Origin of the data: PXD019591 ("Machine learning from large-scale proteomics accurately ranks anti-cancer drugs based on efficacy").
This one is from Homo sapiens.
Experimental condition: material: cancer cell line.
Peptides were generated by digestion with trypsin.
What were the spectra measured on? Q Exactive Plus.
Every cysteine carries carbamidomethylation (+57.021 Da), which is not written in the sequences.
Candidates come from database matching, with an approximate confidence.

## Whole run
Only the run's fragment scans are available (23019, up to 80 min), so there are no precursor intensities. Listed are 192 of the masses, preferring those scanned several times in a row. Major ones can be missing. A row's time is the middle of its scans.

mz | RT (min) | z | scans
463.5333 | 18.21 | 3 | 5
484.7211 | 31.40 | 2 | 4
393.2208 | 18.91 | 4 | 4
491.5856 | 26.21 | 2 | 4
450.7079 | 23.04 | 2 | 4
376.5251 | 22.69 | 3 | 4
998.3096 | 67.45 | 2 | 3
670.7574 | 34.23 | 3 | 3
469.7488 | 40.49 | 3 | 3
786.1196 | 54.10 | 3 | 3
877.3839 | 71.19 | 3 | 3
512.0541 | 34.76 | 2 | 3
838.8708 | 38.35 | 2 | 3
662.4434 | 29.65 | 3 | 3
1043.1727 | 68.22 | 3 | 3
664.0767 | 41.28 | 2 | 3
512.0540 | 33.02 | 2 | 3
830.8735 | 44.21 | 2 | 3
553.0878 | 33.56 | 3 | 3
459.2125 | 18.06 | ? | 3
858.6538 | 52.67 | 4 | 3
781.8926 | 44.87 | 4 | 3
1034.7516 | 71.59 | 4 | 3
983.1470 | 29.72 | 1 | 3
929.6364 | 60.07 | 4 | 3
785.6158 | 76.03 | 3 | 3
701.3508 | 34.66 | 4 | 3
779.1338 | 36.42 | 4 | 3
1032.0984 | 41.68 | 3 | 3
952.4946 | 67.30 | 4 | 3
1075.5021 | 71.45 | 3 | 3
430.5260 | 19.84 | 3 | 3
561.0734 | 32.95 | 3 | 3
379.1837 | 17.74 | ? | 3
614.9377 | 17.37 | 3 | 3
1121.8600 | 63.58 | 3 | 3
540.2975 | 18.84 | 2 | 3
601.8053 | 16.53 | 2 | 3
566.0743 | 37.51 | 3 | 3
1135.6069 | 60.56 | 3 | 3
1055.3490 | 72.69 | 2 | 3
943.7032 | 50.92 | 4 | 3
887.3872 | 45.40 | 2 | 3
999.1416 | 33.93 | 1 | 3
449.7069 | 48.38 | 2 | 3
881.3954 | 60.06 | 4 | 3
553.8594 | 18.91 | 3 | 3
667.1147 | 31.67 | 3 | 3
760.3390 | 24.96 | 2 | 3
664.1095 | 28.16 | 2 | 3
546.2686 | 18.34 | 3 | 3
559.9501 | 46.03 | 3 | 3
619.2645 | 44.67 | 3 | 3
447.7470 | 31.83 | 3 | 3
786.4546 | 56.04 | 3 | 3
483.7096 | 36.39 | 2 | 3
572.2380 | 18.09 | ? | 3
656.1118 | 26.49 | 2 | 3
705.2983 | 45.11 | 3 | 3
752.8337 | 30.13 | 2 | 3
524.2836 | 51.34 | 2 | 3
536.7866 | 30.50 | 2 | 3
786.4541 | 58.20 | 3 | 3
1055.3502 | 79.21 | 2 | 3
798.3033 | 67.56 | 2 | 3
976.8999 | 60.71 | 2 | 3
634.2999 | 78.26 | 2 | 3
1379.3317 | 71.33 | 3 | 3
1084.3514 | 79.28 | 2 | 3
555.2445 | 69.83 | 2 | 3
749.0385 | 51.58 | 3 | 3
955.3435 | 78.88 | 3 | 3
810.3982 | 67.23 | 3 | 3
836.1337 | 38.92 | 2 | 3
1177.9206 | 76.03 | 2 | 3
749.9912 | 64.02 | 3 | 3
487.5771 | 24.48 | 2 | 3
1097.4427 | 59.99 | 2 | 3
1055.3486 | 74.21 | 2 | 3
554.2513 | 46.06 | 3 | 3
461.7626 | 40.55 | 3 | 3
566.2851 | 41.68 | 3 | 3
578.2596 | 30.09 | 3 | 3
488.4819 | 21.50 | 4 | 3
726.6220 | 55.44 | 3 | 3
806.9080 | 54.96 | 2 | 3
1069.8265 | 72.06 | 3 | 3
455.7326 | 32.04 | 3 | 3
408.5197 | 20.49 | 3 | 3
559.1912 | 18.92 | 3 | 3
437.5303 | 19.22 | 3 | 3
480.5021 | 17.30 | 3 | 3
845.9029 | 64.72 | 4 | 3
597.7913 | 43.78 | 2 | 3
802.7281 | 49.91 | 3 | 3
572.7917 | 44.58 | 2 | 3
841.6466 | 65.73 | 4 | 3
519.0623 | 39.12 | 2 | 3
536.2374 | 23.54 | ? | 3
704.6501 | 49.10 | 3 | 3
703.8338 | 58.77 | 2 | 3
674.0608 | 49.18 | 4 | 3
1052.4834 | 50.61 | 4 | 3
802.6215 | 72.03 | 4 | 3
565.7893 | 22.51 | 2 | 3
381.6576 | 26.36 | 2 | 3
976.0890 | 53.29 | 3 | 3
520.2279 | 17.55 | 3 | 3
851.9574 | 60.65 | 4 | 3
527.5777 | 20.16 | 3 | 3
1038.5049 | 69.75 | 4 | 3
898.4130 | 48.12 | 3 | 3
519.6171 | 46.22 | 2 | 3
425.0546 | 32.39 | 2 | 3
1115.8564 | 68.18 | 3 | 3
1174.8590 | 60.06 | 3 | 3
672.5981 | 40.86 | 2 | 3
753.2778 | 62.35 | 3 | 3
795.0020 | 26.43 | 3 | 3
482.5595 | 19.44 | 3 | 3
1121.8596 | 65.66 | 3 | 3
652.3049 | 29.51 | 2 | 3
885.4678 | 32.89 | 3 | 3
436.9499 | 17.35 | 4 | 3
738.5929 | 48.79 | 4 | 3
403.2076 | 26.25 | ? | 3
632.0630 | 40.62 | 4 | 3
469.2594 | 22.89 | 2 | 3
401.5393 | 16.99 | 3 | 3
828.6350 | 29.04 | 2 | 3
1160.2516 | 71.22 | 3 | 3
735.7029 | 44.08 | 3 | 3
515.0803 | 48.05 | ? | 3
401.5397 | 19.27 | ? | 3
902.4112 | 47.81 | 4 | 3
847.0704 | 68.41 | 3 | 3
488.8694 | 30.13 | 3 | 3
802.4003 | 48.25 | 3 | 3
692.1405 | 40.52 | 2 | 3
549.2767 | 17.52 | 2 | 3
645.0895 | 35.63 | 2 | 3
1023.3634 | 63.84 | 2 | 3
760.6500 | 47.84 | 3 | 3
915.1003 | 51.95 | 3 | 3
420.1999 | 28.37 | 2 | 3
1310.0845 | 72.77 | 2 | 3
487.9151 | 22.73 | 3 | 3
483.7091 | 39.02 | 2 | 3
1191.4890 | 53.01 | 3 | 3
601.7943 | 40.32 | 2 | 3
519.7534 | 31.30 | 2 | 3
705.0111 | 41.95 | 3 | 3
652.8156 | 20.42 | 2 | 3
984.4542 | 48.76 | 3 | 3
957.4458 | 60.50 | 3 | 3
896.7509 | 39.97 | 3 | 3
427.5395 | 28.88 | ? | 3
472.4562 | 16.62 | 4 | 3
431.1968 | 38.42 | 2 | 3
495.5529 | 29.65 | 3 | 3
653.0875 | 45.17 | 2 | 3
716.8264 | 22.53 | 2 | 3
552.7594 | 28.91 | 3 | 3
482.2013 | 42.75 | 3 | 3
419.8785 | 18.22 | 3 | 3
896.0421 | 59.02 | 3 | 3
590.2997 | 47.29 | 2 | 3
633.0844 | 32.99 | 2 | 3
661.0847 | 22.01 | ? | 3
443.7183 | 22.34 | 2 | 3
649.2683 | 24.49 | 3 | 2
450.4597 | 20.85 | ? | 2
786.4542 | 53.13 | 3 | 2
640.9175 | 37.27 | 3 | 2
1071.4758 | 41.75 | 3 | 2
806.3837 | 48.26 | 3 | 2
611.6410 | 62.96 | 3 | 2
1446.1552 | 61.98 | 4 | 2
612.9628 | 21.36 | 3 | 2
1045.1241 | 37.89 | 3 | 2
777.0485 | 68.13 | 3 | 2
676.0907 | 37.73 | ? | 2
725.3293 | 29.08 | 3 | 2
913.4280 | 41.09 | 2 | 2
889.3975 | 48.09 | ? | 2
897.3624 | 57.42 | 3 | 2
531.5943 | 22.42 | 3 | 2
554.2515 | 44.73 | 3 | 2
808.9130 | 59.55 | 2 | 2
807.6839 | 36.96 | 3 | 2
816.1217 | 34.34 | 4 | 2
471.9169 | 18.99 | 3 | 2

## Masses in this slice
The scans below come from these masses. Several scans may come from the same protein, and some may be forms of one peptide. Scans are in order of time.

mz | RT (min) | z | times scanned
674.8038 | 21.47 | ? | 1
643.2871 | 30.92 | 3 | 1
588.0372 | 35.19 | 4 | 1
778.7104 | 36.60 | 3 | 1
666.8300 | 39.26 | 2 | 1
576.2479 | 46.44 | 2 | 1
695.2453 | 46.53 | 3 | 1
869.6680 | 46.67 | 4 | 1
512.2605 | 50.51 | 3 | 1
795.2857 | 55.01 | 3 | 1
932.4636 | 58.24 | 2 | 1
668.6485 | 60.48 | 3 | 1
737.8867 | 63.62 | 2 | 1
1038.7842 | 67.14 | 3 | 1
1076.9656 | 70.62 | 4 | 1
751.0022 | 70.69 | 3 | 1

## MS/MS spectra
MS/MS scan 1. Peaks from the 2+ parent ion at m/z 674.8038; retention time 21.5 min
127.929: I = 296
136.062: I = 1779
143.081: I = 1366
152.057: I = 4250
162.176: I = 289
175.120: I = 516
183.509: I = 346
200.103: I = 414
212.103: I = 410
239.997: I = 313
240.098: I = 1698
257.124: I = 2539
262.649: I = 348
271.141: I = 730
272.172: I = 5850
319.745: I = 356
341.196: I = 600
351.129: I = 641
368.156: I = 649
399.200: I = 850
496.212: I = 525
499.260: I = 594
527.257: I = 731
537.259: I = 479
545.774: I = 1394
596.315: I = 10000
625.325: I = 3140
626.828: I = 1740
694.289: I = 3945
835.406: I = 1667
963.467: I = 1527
Fragment ions:
143.081 → b2
175.120 → y1
200.103 → internal-AQ
257.124 → internal-QQ
271.141 → b3
272.172 → y2
341.196 → y3-H3PO4
399.200 → b4
499.260 → y5-H3PO4
527.257 → b5
596.315 → y6-H3PO4
694.289 → y6
Sequence: AAQQQQPSAS(+79.97)PR [firm, 98%]

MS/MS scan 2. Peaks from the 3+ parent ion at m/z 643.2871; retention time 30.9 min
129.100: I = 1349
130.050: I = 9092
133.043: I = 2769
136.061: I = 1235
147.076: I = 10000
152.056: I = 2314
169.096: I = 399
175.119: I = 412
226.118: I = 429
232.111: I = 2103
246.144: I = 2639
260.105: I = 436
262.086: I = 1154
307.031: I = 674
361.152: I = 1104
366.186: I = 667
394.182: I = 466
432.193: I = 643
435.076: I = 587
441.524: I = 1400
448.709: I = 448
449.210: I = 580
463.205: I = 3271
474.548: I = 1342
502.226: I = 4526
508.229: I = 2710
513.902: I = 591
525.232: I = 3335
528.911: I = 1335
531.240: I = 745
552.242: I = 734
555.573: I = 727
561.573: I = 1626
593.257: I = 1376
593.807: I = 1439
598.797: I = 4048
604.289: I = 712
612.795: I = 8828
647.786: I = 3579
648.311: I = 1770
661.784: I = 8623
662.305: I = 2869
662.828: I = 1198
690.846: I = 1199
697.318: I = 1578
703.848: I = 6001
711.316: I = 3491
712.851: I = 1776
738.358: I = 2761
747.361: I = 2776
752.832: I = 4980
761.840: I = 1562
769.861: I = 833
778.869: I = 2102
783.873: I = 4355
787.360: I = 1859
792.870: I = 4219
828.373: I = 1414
Fragment ions:
130.050 → y1-NH3
133.043 → C(cam) immonium
147.076 → y1
232.111 → internal-CV-CO
246.144 → y2
260.105 → internal-CV
262.086 → internal-TC
361.152 → internal-VTC
366.186 → a4
394.182 → b4
463.205 → b5-H3PO4
593.257 → b10 2+
612.795 → b11-H3PO4 2+
661.784 → b11 2+
711.316 → b12 2+
712.851 → b13-H3PO4 2+
752.832 → b13-H2O 2+
761.840 → b13 2+
792.870 → b14-H3PO4 2+
Sequence: AGQHS(+79.97)PLREEHVTCVQ [firm, 99%]

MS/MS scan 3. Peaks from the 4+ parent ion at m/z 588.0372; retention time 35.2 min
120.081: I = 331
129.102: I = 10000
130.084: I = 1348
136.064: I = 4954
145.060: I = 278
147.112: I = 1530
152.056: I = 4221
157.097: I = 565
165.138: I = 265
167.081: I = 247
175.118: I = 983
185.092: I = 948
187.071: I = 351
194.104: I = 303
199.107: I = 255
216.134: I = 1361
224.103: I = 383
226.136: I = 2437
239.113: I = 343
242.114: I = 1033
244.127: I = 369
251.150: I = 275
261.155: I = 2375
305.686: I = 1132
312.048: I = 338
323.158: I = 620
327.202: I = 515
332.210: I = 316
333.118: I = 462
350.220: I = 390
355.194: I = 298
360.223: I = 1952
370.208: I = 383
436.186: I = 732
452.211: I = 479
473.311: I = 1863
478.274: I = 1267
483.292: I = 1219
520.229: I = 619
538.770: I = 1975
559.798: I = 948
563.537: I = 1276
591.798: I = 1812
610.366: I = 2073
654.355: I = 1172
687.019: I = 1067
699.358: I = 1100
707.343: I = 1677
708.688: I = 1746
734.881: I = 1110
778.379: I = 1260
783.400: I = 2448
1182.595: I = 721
Fragment ions:
129.102 → y1-H2O
130.084 → y1-NH3
147.112 → y1
157.097 → b3 2+
224.103 → internal-PSG-H2O
242.114 → internal-PSG
244.127 → y2-NH3
261.155 → y2
305.686 → y5 2+
327.202 → internal-LVN
350.220 → internal-VHL
355.194 → internal-PSGL
360.223 → y3
370.208 → b4
473.311 → y4
483.292 → b5
563.537 → prec-H3PO4 4+
591.798 → y10-H3PO4 2+
610.366 → y5
654.355 → b7
699.358 → y12-H3PO4 2+
734.881 → y13-H3PO4 2+
783.400 → b8
1182.595 → y10-H3PO4
Sequence: KPSGLNGEASKS(+79.97)QEM(+15.99)VHLVNK [good, 95%]; or KPSGLNGEAS(+79.97)KSQEM(+15.99)VHLVNK [speculative, 5%]

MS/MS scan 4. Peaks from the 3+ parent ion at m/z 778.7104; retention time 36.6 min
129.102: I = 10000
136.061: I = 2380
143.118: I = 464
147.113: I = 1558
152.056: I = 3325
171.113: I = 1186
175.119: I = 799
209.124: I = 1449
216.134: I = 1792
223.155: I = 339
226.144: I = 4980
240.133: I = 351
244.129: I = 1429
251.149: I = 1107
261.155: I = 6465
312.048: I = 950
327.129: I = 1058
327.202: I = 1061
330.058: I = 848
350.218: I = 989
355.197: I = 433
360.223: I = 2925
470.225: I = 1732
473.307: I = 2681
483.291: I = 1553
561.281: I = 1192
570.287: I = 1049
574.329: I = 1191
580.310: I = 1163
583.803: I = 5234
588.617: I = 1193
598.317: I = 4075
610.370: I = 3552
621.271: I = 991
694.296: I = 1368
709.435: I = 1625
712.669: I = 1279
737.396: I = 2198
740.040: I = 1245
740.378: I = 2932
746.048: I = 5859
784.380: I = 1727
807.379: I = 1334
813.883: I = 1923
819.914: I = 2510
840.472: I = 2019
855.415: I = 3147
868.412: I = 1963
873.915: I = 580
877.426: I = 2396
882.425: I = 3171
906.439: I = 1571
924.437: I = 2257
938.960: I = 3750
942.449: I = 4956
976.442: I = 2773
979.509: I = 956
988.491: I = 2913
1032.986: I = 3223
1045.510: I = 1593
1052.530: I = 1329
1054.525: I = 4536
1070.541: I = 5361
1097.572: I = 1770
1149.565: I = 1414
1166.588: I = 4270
Relative to scan 3, the neutral mass is about 15.01 Da lighter. The peaks in common include that scan's b5, y1, y2, y3, y4 and y5.
Fragment ions:
129.102 → y1-H2O
143.118 → internal-GL-CO
147.113 → y1
171.113 → internal-GL
216.134 → internal-KS
223.155 → internal-HL-CO
244.129 → y2-NH3
251.149 → internal-HL
261.155 → y2
327.202 → internal-LVN
350.218 → internal-VHL
355.197 → internal-PSGL
360.223 → y3
470.225 → internal-PSGLN(+0.98)
473.307 → y4
483.291 → b5
570.287 → b12-H3PO4 2+
580.310 → b6-H2O
583.803 → y10-H2O 2+
598.317 → b6
610.370 → y5
709.435 → y6
746.048 → prec-H3PO4 3+
784.380 → b8
813.883 → b16-H3PO4 2+
819.914 → y15-H3PO4 2+
840.472 → y7
855.415 → b9
877.426 → y16-H3PO4 2+
882.425 → b17-H3PO4 2+
924.437 → b10-H3PO4
938.960 → b18-H3PO4 2+
988.491 → b19-H3PO4 2+
1045.510 → b20-H3PO4 2+
1052.530 → b11-H3PO4
1054.525 → y20-H3PO4 2+
1097.572 → y9
1166.588 → y10-H2O
Sequence: KPSGLN(+0.98)GEAS(+79.97)KSQEMVHLVNK [good, 90%]

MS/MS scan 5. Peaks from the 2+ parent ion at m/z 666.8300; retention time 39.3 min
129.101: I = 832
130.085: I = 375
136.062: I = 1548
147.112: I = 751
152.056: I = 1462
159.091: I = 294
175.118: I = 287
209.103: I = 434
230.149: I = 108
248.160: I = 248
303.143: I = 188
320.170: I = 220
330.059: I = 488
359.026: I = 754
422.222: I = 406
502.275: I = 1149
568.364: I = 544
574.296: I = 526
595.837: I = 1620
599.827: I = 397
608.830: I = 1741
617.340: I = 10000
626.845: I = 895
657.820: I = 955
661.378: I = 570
Fragment ions:
129.101 → y1-H2O
130.085 → y1-NH3
147.112 → y1
230.149 → y2-H2O
248.160 → y2
303.143 → b2-NH3
320.170 → b2
422.222 → y4
502.275 → b4-H3PO4
657.820 → prec-H2O 2+
Sequence: YRLS(+79.97)PTLSSTK [good, 95%]

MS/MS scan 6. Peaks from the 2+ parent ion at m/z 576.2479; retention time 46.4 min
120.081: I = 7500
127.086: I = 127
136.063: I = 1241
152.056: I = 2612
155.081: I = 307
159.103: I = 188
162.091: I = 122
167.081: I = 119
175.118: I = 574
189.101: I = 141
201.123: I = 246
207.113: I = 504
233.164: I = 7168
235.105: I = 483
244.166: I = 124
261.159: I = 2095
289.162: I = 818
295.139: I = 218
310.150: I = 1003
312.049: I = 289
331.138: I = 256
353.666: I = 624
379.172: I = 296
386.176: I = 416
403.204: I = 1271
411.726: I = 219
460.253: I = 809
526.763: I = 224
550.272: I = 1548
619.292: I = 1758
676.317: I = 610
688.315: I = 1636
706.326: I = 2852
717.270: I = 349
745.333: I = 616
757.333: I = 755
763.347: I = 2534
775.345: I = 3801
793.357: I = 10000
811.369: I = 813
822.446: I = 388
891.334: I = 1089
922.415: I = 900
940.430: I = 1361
Fragment ions:
120.081 → F immonium
175.118 → y1
207.113 → internal-FS-CO
233.164 → a2
235.105 → internal-FS
261.159 → b2
289.162 → y3
310.150 → y6-H3PO4 2+
353.666 → y7-H3PO4 2+
386.176 → y4-NH3
403.204 → y4
550.272 → y5
619.292 → y6-H3PO4
706.326 → y7-H3PO4
717.270 → y6
793.357 → y8-H3PO4
891.334 → y8
940.430 → y9-H3PO4
Sequence: LFSSS(+79.97)FNGGR [firm, 99%]

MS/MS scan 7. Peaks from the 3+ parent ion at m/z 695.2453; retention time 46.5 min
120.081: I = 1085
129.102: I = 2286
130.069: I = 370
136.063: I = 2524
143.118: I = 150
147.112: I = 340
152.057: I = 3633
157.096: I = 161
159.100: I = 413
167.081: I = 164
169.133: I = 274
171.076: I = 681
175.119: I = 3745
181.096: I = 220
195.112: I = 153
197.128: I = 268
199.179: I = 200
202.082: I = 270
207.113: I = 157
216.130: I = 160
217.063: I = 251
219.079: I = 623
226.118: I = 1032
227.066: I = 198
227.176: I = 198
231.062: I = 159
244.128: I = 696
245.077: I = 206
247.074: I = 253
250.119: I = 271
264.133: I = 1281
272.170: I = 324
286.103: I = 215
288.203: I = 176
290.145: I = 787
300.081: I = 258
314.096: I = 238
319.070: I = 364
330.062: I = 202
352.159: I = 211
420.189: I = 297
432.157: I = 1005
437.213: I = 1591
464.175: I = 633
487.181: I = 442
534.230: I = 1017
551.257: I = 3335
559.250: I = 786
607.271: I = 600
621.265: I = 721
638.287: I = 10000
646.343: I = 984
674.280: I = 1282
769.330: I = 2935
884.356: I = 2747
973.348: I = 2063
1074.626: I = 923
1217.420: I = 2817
Fragment ions:
120.081 → F immonium
175.119 → y1
202.082 → internal-SN
219.079 → internal-MS
226.118 → b2-H2O
227.066 → internal-ED-H2O
231.062 → internal-DD
244.128 → b2
245.077 → internal-ED
247.074 → internal-DM
290.145 → y2
420.189 → y3-NH3
437.213 → y3
464.175 → internal-SNFD
487.181 → b8-H3PO4 2+
534.230 → y4-NH3
551.257 → y4
559.250 → b4
621.265 → y5-NH3
638.287 → y5
674.280 → b5
769.330 → y6
884.356 → y7
973.348 → b8-H3PO4
1217.420 → b10-H3PO4
Sequence: KDWEDDS(+79.97)DEDMSNFDR [firm, 99%]

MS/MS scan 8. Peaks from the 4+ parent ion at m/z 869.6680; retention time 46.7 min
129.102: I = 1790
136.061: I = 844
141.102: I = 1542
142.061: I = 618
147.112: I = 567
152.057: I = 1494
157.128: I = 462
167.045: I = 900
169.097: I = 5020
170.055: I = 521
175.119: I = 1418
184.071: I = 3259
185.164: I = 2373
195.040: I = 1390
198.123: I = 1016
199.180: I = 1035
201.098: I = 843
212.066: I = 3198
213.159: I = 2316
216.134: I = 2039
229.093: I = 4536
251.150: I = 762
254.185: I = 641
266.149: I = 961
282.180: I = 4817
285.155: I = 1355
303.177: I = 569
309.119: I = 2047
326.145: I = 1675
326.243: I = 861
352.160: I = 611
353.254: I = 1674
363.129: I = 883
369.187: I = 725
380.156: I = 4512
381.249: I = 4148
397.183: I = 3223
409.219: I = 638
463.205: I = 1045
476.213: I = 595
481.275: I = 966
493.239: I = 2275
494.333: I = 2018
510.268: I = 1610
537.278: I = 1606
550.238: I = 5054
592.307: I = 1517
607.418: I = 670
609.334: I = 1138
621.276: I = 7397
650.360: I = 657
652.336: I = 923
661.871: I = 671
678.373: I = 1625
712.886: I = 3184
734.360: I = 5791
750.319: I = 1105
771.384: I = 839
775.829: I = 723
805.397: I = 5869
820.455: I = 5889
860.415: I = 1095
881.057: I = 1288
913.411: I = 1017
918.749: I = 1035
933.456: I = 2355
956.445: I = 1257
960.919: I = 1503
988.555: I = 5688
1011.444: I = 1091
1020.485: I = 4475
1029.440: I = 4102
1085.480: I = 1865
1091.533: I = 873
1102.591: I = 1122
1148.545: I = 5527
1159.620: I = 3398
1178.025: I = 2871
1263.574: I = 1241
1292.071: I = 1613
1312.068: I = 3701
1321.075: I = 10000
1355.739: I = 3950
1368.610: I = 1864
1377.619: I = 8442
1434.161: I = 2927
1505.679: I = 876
Fragment ions:
141.102 → internal-PA-CO
169.097 → internal-PA
175.119 → y1
185.164 → internal-IV-CO
201.098 → a2
212.066 → b2-NH3
213.159 → internal-IV
229.093 → b2
251.150 → internal-IH
282.180 → internal-PAI
285.155 → internal-IGN
303.177 → y2
309.119 → b3-NH3
326.145 → b3
326.243 → internal-IVI
369.187 → a4
380.156 → b4-NH3
381.249 → internal-PAIV
397.183 → b4
463.205 → y3
493.239 → b5-NH3
494.333 → internal-PAIVI
510.268 → b5
550.238 → y4
592.307 → b6-NH3
607.418 → internal-PAIVII
609.334 → b6
621.276 → y5
734.360 → y6
805.397 → y7
881.057 → y24 3+
918.749 → y25 3+
933.456 → y8
956.445 → y26 3+
960.919 → y17 2+
988.555 → b10-H2O
1020.485 → y9
1029.440 → y18 2+
1091.533 → y10
1102.591 → b11-H2O
1148.545 → y11
1159.620 → b12-H2O
1263.574 → y12
1312.068 → y24-H2O 2+
1321.075 → y24 2+
1368.610 → y25-H2O 2+
1377.619 → y13
1434.161 → y26 2+
1505.679 → y14
Sequence: NNPAIVIIGNNGQIHYDHQNDGASQALASCQR [firm, 99%]

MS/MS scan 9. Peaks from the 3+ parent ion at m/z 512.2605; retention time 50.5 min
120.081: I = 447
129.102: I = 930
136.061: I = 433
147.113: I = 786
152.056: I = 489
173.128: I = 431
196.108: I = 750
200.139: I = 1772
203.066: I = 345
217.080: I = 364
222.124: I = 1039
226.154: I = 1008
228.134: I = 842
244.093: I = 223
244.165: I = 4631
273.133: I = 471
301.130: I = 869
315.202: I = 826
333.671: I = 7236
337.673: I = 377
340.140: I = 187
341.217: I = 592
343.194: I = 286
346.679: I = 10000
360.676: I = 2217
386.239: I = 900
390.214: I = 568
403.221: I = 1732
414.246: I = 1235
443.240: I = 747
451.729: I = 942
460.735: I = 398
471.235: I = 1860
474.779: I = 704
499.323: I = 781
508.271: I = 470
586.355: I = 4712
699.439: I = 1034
Fragment ions:
129.102 → y1-H2O
147.113 → y1
226.154 → y2-H2O
244.165 → y2
273.133 → a2
301.130 → b2
315.202 → y3
340.140 → b3-H2O
341.217 → y7-H2O 2+
386.239 → y4
443.240 → a4
471.235 → b4
499.323 → y5
586.355 → y6
699.439 → y7
Sequence: HYGITS(+79.97)PISLAAPK [good, 85%]; or HYGIT(+79.97)SPISLAAPK [speculative, 10%]

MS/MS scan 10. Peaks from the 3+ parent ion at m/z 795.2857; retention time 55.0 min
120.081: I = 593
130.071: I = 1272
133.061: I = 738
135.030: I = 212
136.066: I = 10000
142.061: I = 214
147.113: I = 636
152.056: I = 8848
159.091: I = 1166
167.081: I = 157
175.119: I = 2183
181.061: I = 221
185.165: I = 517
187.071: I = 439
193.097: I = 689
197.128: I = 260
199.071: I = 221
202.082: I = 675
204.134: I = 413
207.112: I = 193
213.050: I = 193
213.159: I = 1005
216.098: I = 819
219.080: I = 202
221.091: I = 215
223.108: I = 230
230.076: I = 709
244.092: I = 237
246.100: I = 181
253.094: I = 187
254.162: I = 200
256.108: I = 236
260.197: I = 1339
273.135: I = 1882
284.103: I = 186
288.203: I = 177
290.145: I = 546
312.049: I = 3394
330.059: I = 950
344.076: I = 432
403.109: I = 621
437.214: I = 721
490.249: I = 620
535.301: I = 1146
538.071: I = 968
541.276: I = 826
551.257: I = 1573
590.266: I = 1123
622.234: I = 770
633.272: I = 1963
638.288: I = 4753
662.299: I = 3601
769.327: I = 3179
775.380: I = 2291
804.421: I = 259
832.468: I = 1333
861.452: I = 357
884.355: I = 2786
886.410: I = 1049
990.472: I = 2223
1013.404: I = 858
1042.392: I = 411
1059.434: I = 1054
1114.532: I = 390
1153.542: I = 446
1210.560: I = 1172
Against scan 7, this peptide measures about 300.12 Da heavier. Recurring here: scan 7's y1, y2, y3, y4, y5, y6 and y7.
Fragment ions:
120.081 → F immonium
159.091 → W immonium
175.119 → y1
273.135 → a2
284.103 → b2-NH3
290.145 → y2
437.214 → y3
551.257 → y4
638.288 → y5
769.327 → y6
884.355 → y7
1013.404 → y8
Sequence: NWKDWEDDS(+79.97)DEDMSNFDR [good, 90%]

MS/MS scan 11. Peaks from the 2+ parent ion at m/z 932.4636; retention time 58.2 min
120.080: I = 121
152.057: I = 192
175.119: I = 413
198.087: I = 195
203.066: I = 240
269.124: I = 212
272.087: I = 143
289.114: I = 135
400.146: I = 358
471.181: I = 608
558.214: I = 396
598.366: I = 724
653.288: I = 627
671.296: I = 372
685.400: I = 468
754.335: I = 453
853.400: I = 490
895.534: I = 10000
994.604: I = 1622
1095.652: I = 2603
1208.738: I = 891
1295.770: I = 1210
Fragment ions:
175.119 → y1
203.066 → b2
272.087 → b3-H3PO4
400.146 → b4-H3PO4
471.181 → b5-H3PO4
558.214 → b6-H3PO4
598.366 → y5
671.296 → b7-H3PO4
685.400 → y6
895.534 → y8
994.604 → y9
1095.652 → y10
1208.738 → y11
1295.770 → y12
Sequence: SDS(+79.97)QASLTVPLSPQVVR [good, 95%]

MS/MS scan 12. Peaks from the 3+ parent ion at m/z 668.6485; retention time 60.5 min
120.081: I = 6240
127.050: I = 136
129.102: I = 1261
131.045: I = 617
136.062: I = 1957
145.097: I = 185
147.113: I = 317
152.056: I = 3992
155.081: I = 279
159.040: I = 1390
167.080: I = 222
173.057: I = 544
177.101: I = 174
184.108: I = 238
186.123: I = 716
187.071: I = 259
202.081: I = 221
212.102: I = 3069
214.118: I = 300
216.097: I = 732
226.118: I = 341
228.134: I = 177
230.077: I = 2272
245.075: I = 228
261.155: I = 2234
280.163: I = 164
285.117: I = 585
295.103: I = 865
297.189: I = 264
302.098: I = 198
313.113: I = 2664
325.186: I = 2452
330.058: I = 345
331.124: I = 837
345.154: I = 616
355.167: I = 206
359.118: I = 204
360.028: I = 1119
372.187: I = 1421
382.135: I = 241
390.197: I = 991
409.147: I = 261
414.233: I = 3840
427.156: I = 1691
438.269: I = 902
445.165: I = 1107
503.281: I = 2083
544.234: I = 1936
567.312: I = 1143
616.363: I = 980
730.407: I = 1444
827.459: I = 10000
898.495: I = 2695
Fragment ions:
120.081 → F immonium
129.102 → y1-H2O
131.045 → a1
147.113 → y1
159.040 → b1
173.057 → internal-GD
184.108 → internal-PN-CO
186.123 → internal-NV-CO
187.071 → internal-EG
202.081 → a2
212.102 → internal-PN
214.118 → internal-NV
216.097 → internal-TN
228.134 → internal-NI
230.077 → b2
245.075 → internal-DE
261.155 → y2
302.098 → internal-GDE
313.113 → b3-H2O
325.186 → internal-PNI
331.124 → b3
359.118 → internal-GDEG
372.187 → y3-H2O
390.197 → y3
414.233 → y7 2+
427.156 → b4-H2O
438.269 → internal-PNIL
445.165 → b4
503.281 → y4
544.234 → b5
567.312 → internal-PNILE
616.363 → y5
730.407 → y6
827.459 → y7
898.495 → y8
Sequence: (+43.01)-DATNVGDEGGFAPNILENK [good, 90%]

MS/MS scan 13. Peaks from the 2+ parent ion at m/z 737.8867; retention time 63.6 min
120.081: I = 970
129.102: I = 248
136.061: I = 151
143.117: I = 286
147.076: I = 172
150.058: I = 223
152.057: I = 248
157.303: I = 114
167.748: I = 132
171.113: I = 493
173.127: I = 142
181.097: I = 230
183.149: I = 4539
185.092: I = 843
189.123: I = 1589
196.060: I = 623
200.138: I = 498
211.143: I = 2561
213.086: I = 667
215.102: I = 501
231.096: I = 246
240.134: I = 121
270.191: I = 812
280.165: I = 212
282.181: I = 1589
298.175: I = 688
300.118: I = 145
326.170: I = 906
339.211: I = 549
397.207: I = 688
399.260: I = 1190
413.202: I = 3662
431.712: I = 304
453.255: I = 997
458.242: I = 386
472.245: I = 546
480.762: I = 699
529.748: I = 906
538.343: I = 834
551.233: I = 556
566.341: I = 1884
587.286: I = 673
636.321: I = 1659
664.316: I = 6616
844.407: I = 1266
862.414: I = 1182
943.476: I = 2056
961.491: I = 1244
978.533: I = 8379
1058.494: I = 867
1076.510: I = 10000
Fragment ions:
171.113 → y2-H2O
183.149 → internal-LP-CO
185.092 → internal-DP-CO
189.123 → y2
211.143 → internal-LP
213.086 → internal-DP
215.102 → internal-VD
270.191 → b2
280.165 → internal-PTV-H2O
282.181 → internal-PIA
298.175 → internal-PTV
326.170 → internal-DPI
339.211 → b3-H3PO4
397.207 → internal-DPIA
399.260 → y4
413.202 → internal-PTVD
431.712 → b7 2+
453.255 → b4-H3PO4
472.245 → b8-H2O 2+
551.233 → b4
566.341 → b5-H3PO4
587.286 → b10 2+
636.321 → a5
664.316 → b5
844.407 → b7-H2O
862.414 → b7
943.476 → b8-H2O
961.491 → b8
978.533 → b9-H3PO4
1058.494 → b9-H2O
1076.510 → b9
Sequence: RLS(+79.97)NLPTVDPIAV [firm, 99%]

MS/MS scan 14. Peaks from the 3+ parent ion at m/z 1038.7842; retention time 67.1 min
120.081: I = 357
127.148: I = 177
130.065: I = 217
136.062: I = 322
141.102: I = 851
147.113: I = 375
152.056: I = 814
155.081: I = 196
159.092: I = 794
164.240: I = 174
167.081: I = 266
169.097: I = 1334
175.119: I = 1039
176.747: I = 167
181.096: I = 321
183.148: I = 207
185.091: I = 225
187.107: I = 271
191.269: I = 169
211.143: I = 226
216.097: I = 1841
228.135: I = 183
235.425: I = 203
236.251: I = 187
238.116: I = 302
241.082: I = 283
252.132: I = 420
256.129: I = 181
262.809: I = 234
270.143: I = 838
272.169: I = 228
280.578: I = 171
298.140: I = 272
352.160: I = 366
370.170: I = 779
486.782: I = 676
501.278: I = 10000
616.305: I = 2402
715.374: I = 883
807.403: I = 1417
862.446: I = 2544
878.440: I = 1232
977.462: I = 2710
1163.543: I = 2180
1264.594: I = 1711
Fragment ions:
120.081 → F immonium
141.102 → internal-PA-CO
159.092 → W immonium
169.097 → internal-PA
175.119 → y1
216.097 → b2
238.116 → internal-PAS-H2O
252.132 → internal-PAT-H2O
256.129 → internal-PAS
270.143 → internal-PAT
298.140 → internal-EPA
370.170 → internal-PASN
501.278 → y4
616.305 → y5
715.374 → y6
862.446 → y7
977.462 → y8
1163.543 → y9
1264.594 → y10
Sequence: SQMST(+79.97)PTLEEEPASNPATWDFVDPTQR [speculative, 35%]; or SQMS(+79.97)TPTLEEEPASNPATWDFVDPTQR [speculative, 25%]; or SQMSTPTLEEEPAS(+79.97)NPATWDFVDPTQR [speculative, 20%]; or SQMSTPT(+79.97)LEEEPASNPATWDFVDPTQR [speculative, 5%]

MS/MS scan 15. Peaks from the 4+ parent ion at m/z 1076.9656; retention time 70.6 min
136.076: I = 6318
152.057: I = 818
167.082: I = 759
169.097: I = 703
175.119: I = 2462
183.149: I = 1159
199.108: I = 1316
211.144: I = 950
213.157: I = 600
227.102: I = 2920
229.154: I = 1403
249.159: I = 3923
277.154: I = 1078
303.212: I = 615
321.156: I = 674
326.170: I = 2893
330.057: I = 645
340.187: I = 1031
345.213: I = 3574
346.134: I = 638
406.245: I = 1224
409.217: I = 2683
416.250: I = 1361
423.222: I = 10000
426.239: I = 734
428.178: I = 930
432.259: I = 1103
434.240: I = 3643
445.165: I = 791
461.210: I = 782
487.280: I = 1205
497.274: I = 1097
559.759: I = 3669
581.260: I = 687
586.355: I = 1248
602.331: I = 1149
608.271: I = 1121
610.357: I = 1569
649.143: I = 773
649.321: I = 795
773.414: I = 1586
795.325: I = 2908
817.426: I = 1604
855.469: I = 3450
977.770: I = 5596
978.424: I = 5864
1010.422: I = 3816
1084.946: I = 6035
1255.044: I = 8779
Fragment ions:
136.076 → Y immonium
175.119 → y1
249.159 → a2
277.154 → b2
303.212 → y2
326.170 → internal-PLD
340.187 → internal-PEL
409.217 → y7 2+
423.222 → internal-PPLD
432.259 → y3
559.759 → y10 2+
608.271 → y11-H2O 2+
649.321 → internal-PPLDPE
795.325 → y15-H3PO4 2+
817.426 → y7
Sequence: YLPLNT(+79.97)ALYEPPLDPELPALDSDGDS(+79.97)DDGEDGRGDEKR [speculative, 20%]; or YLPLNTALY(+79.97)EPPLDPELPALDSDGDS(+79.97)DDGEDGRGDEKR [speculative, 20%]; or YLPLNTALYEPPLDPELPALDS(+79.97)DGDS(+79.97)DDGEDGRGDEKR [speculative, 15%]

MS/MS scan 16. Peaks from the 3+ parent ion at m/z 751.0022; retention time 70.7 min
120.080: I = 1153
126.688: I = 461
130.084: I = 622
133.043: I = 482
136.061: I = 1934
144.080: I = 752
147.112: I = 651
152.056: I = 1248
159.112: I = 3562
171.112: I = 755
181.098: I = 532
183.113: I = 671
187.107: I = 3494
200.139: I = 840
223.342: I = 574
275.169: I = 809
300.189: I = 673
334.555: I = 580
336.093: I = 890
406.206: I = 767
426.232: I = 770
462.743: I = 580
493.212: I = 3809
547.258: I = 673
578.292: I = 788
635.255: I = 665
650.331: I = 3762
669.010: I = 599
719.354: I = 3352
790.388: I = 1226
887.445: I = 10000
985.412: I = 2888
Fragment ions:
120.080 → F immonium
130.084 → y1-NH3
133.043 → C(cam) immonium
147.112 → y1
159.112 → a2
187.107 → b2
275.169 → y2
300.189 → b3
336.093 → internal-PAS(+79.97)
406.206 → y3
426.232 → internal-PTIN
493.212 → y8 2+
547.258 → b5
650.331 → y5
719.354 → y6-H3PO4
790.388 → y7-H3PO4
887.445 → y8-H3PO4
985.412 → y8
Sequence: SVLCST(+79.97)PTINIPAS(+79.97)PFMQK [fair, 65%]; or SVLCSTPT(+79.97)INIPAS(+79.97)PFMQK [speculative, 15%]; or SVLCS(+79.97)TPTINIPAS(+79.97)PFMQK [speculative, 15%]

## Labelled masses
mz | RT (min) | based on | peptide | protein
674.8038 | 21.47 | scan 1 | AAQQQQPSAS(+79.97)PR | PBRM1
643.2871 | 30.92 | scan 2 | AGQHS(+79.97)PLREEHVTCVQ | SENP3
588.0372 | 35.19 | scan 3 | KPSGLNGEASKS(+79.97)QEM(+15.99)VHLVNK (site uncertain) | CD44
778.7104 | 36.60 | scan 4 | KPSGLN(+0.98)GEAS(+79.97)KSQEMVHLVNK | CD44
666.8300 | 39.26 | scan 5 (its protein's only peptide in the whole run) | YRLS(+79.97)PTLSSTK | MCPH1 (rests on one peptide)
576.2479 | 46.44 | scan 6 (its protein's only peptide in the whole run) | LFSSS(+79.97)FNGGR | RNF10 (rests on one peptide)
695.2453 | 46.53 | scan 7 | KDWEDDS(+79.97)DEDMSNFDR | PTGES3
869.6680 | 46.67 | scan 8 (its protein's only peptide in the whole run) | NNPAIVIIGNNGQIHYDHQNDGASQALASCQR | LMAN1 (rests on one peptide)
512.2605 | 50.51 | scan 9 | HYGITS(+79.97)PISLAAPK (site uncertain) | PAPOLA
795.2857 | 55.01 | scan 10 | NWKDWEDDS(+79.97)DEDMSNFDR | PTGES3
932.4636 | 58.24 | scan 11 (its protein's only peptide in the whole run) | SDS(+79.97)QASLTVPLSPQVVR | SMCR8 (rests on one peptide)
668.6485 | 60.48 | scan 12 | (+43.01)-DATNVGDEGGFAPNILENK | ENO1
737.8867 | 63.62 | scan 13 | RLS(+79.97)NLPTVDPIAV | PBRM1
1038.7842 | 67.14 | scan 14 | SQMST(+79.97)PTLEEEPASNPATWDFVDPTQR (site uncertain) | MED13L
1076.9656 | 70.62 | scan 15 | YLPLNT(+79.97)ALYEPPLDPELPALDSDGDS(+79.97)DDGEDGRGDEKR (only a guess) | PHF10, if the peptide is right
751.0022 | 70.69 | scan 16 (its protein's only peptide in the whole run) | SVLCST(+79.97)PTINIPAS(+79.97)PFMQK (site uncertain) | PBK (rests on one peptide)

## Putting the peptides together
- Scans 1 and 13: 2 peptides of Protein polybromo-1 (PBRM1, Q86U86). These scans cover residues 37-49 and 1444-1455 of its 1689 residues.
- Scans 7 and 10: 2 peptides of Prostaglandin E synthase 3 (PTGES3, Q15185). These scans cover residues 105-122 of its 160 residues.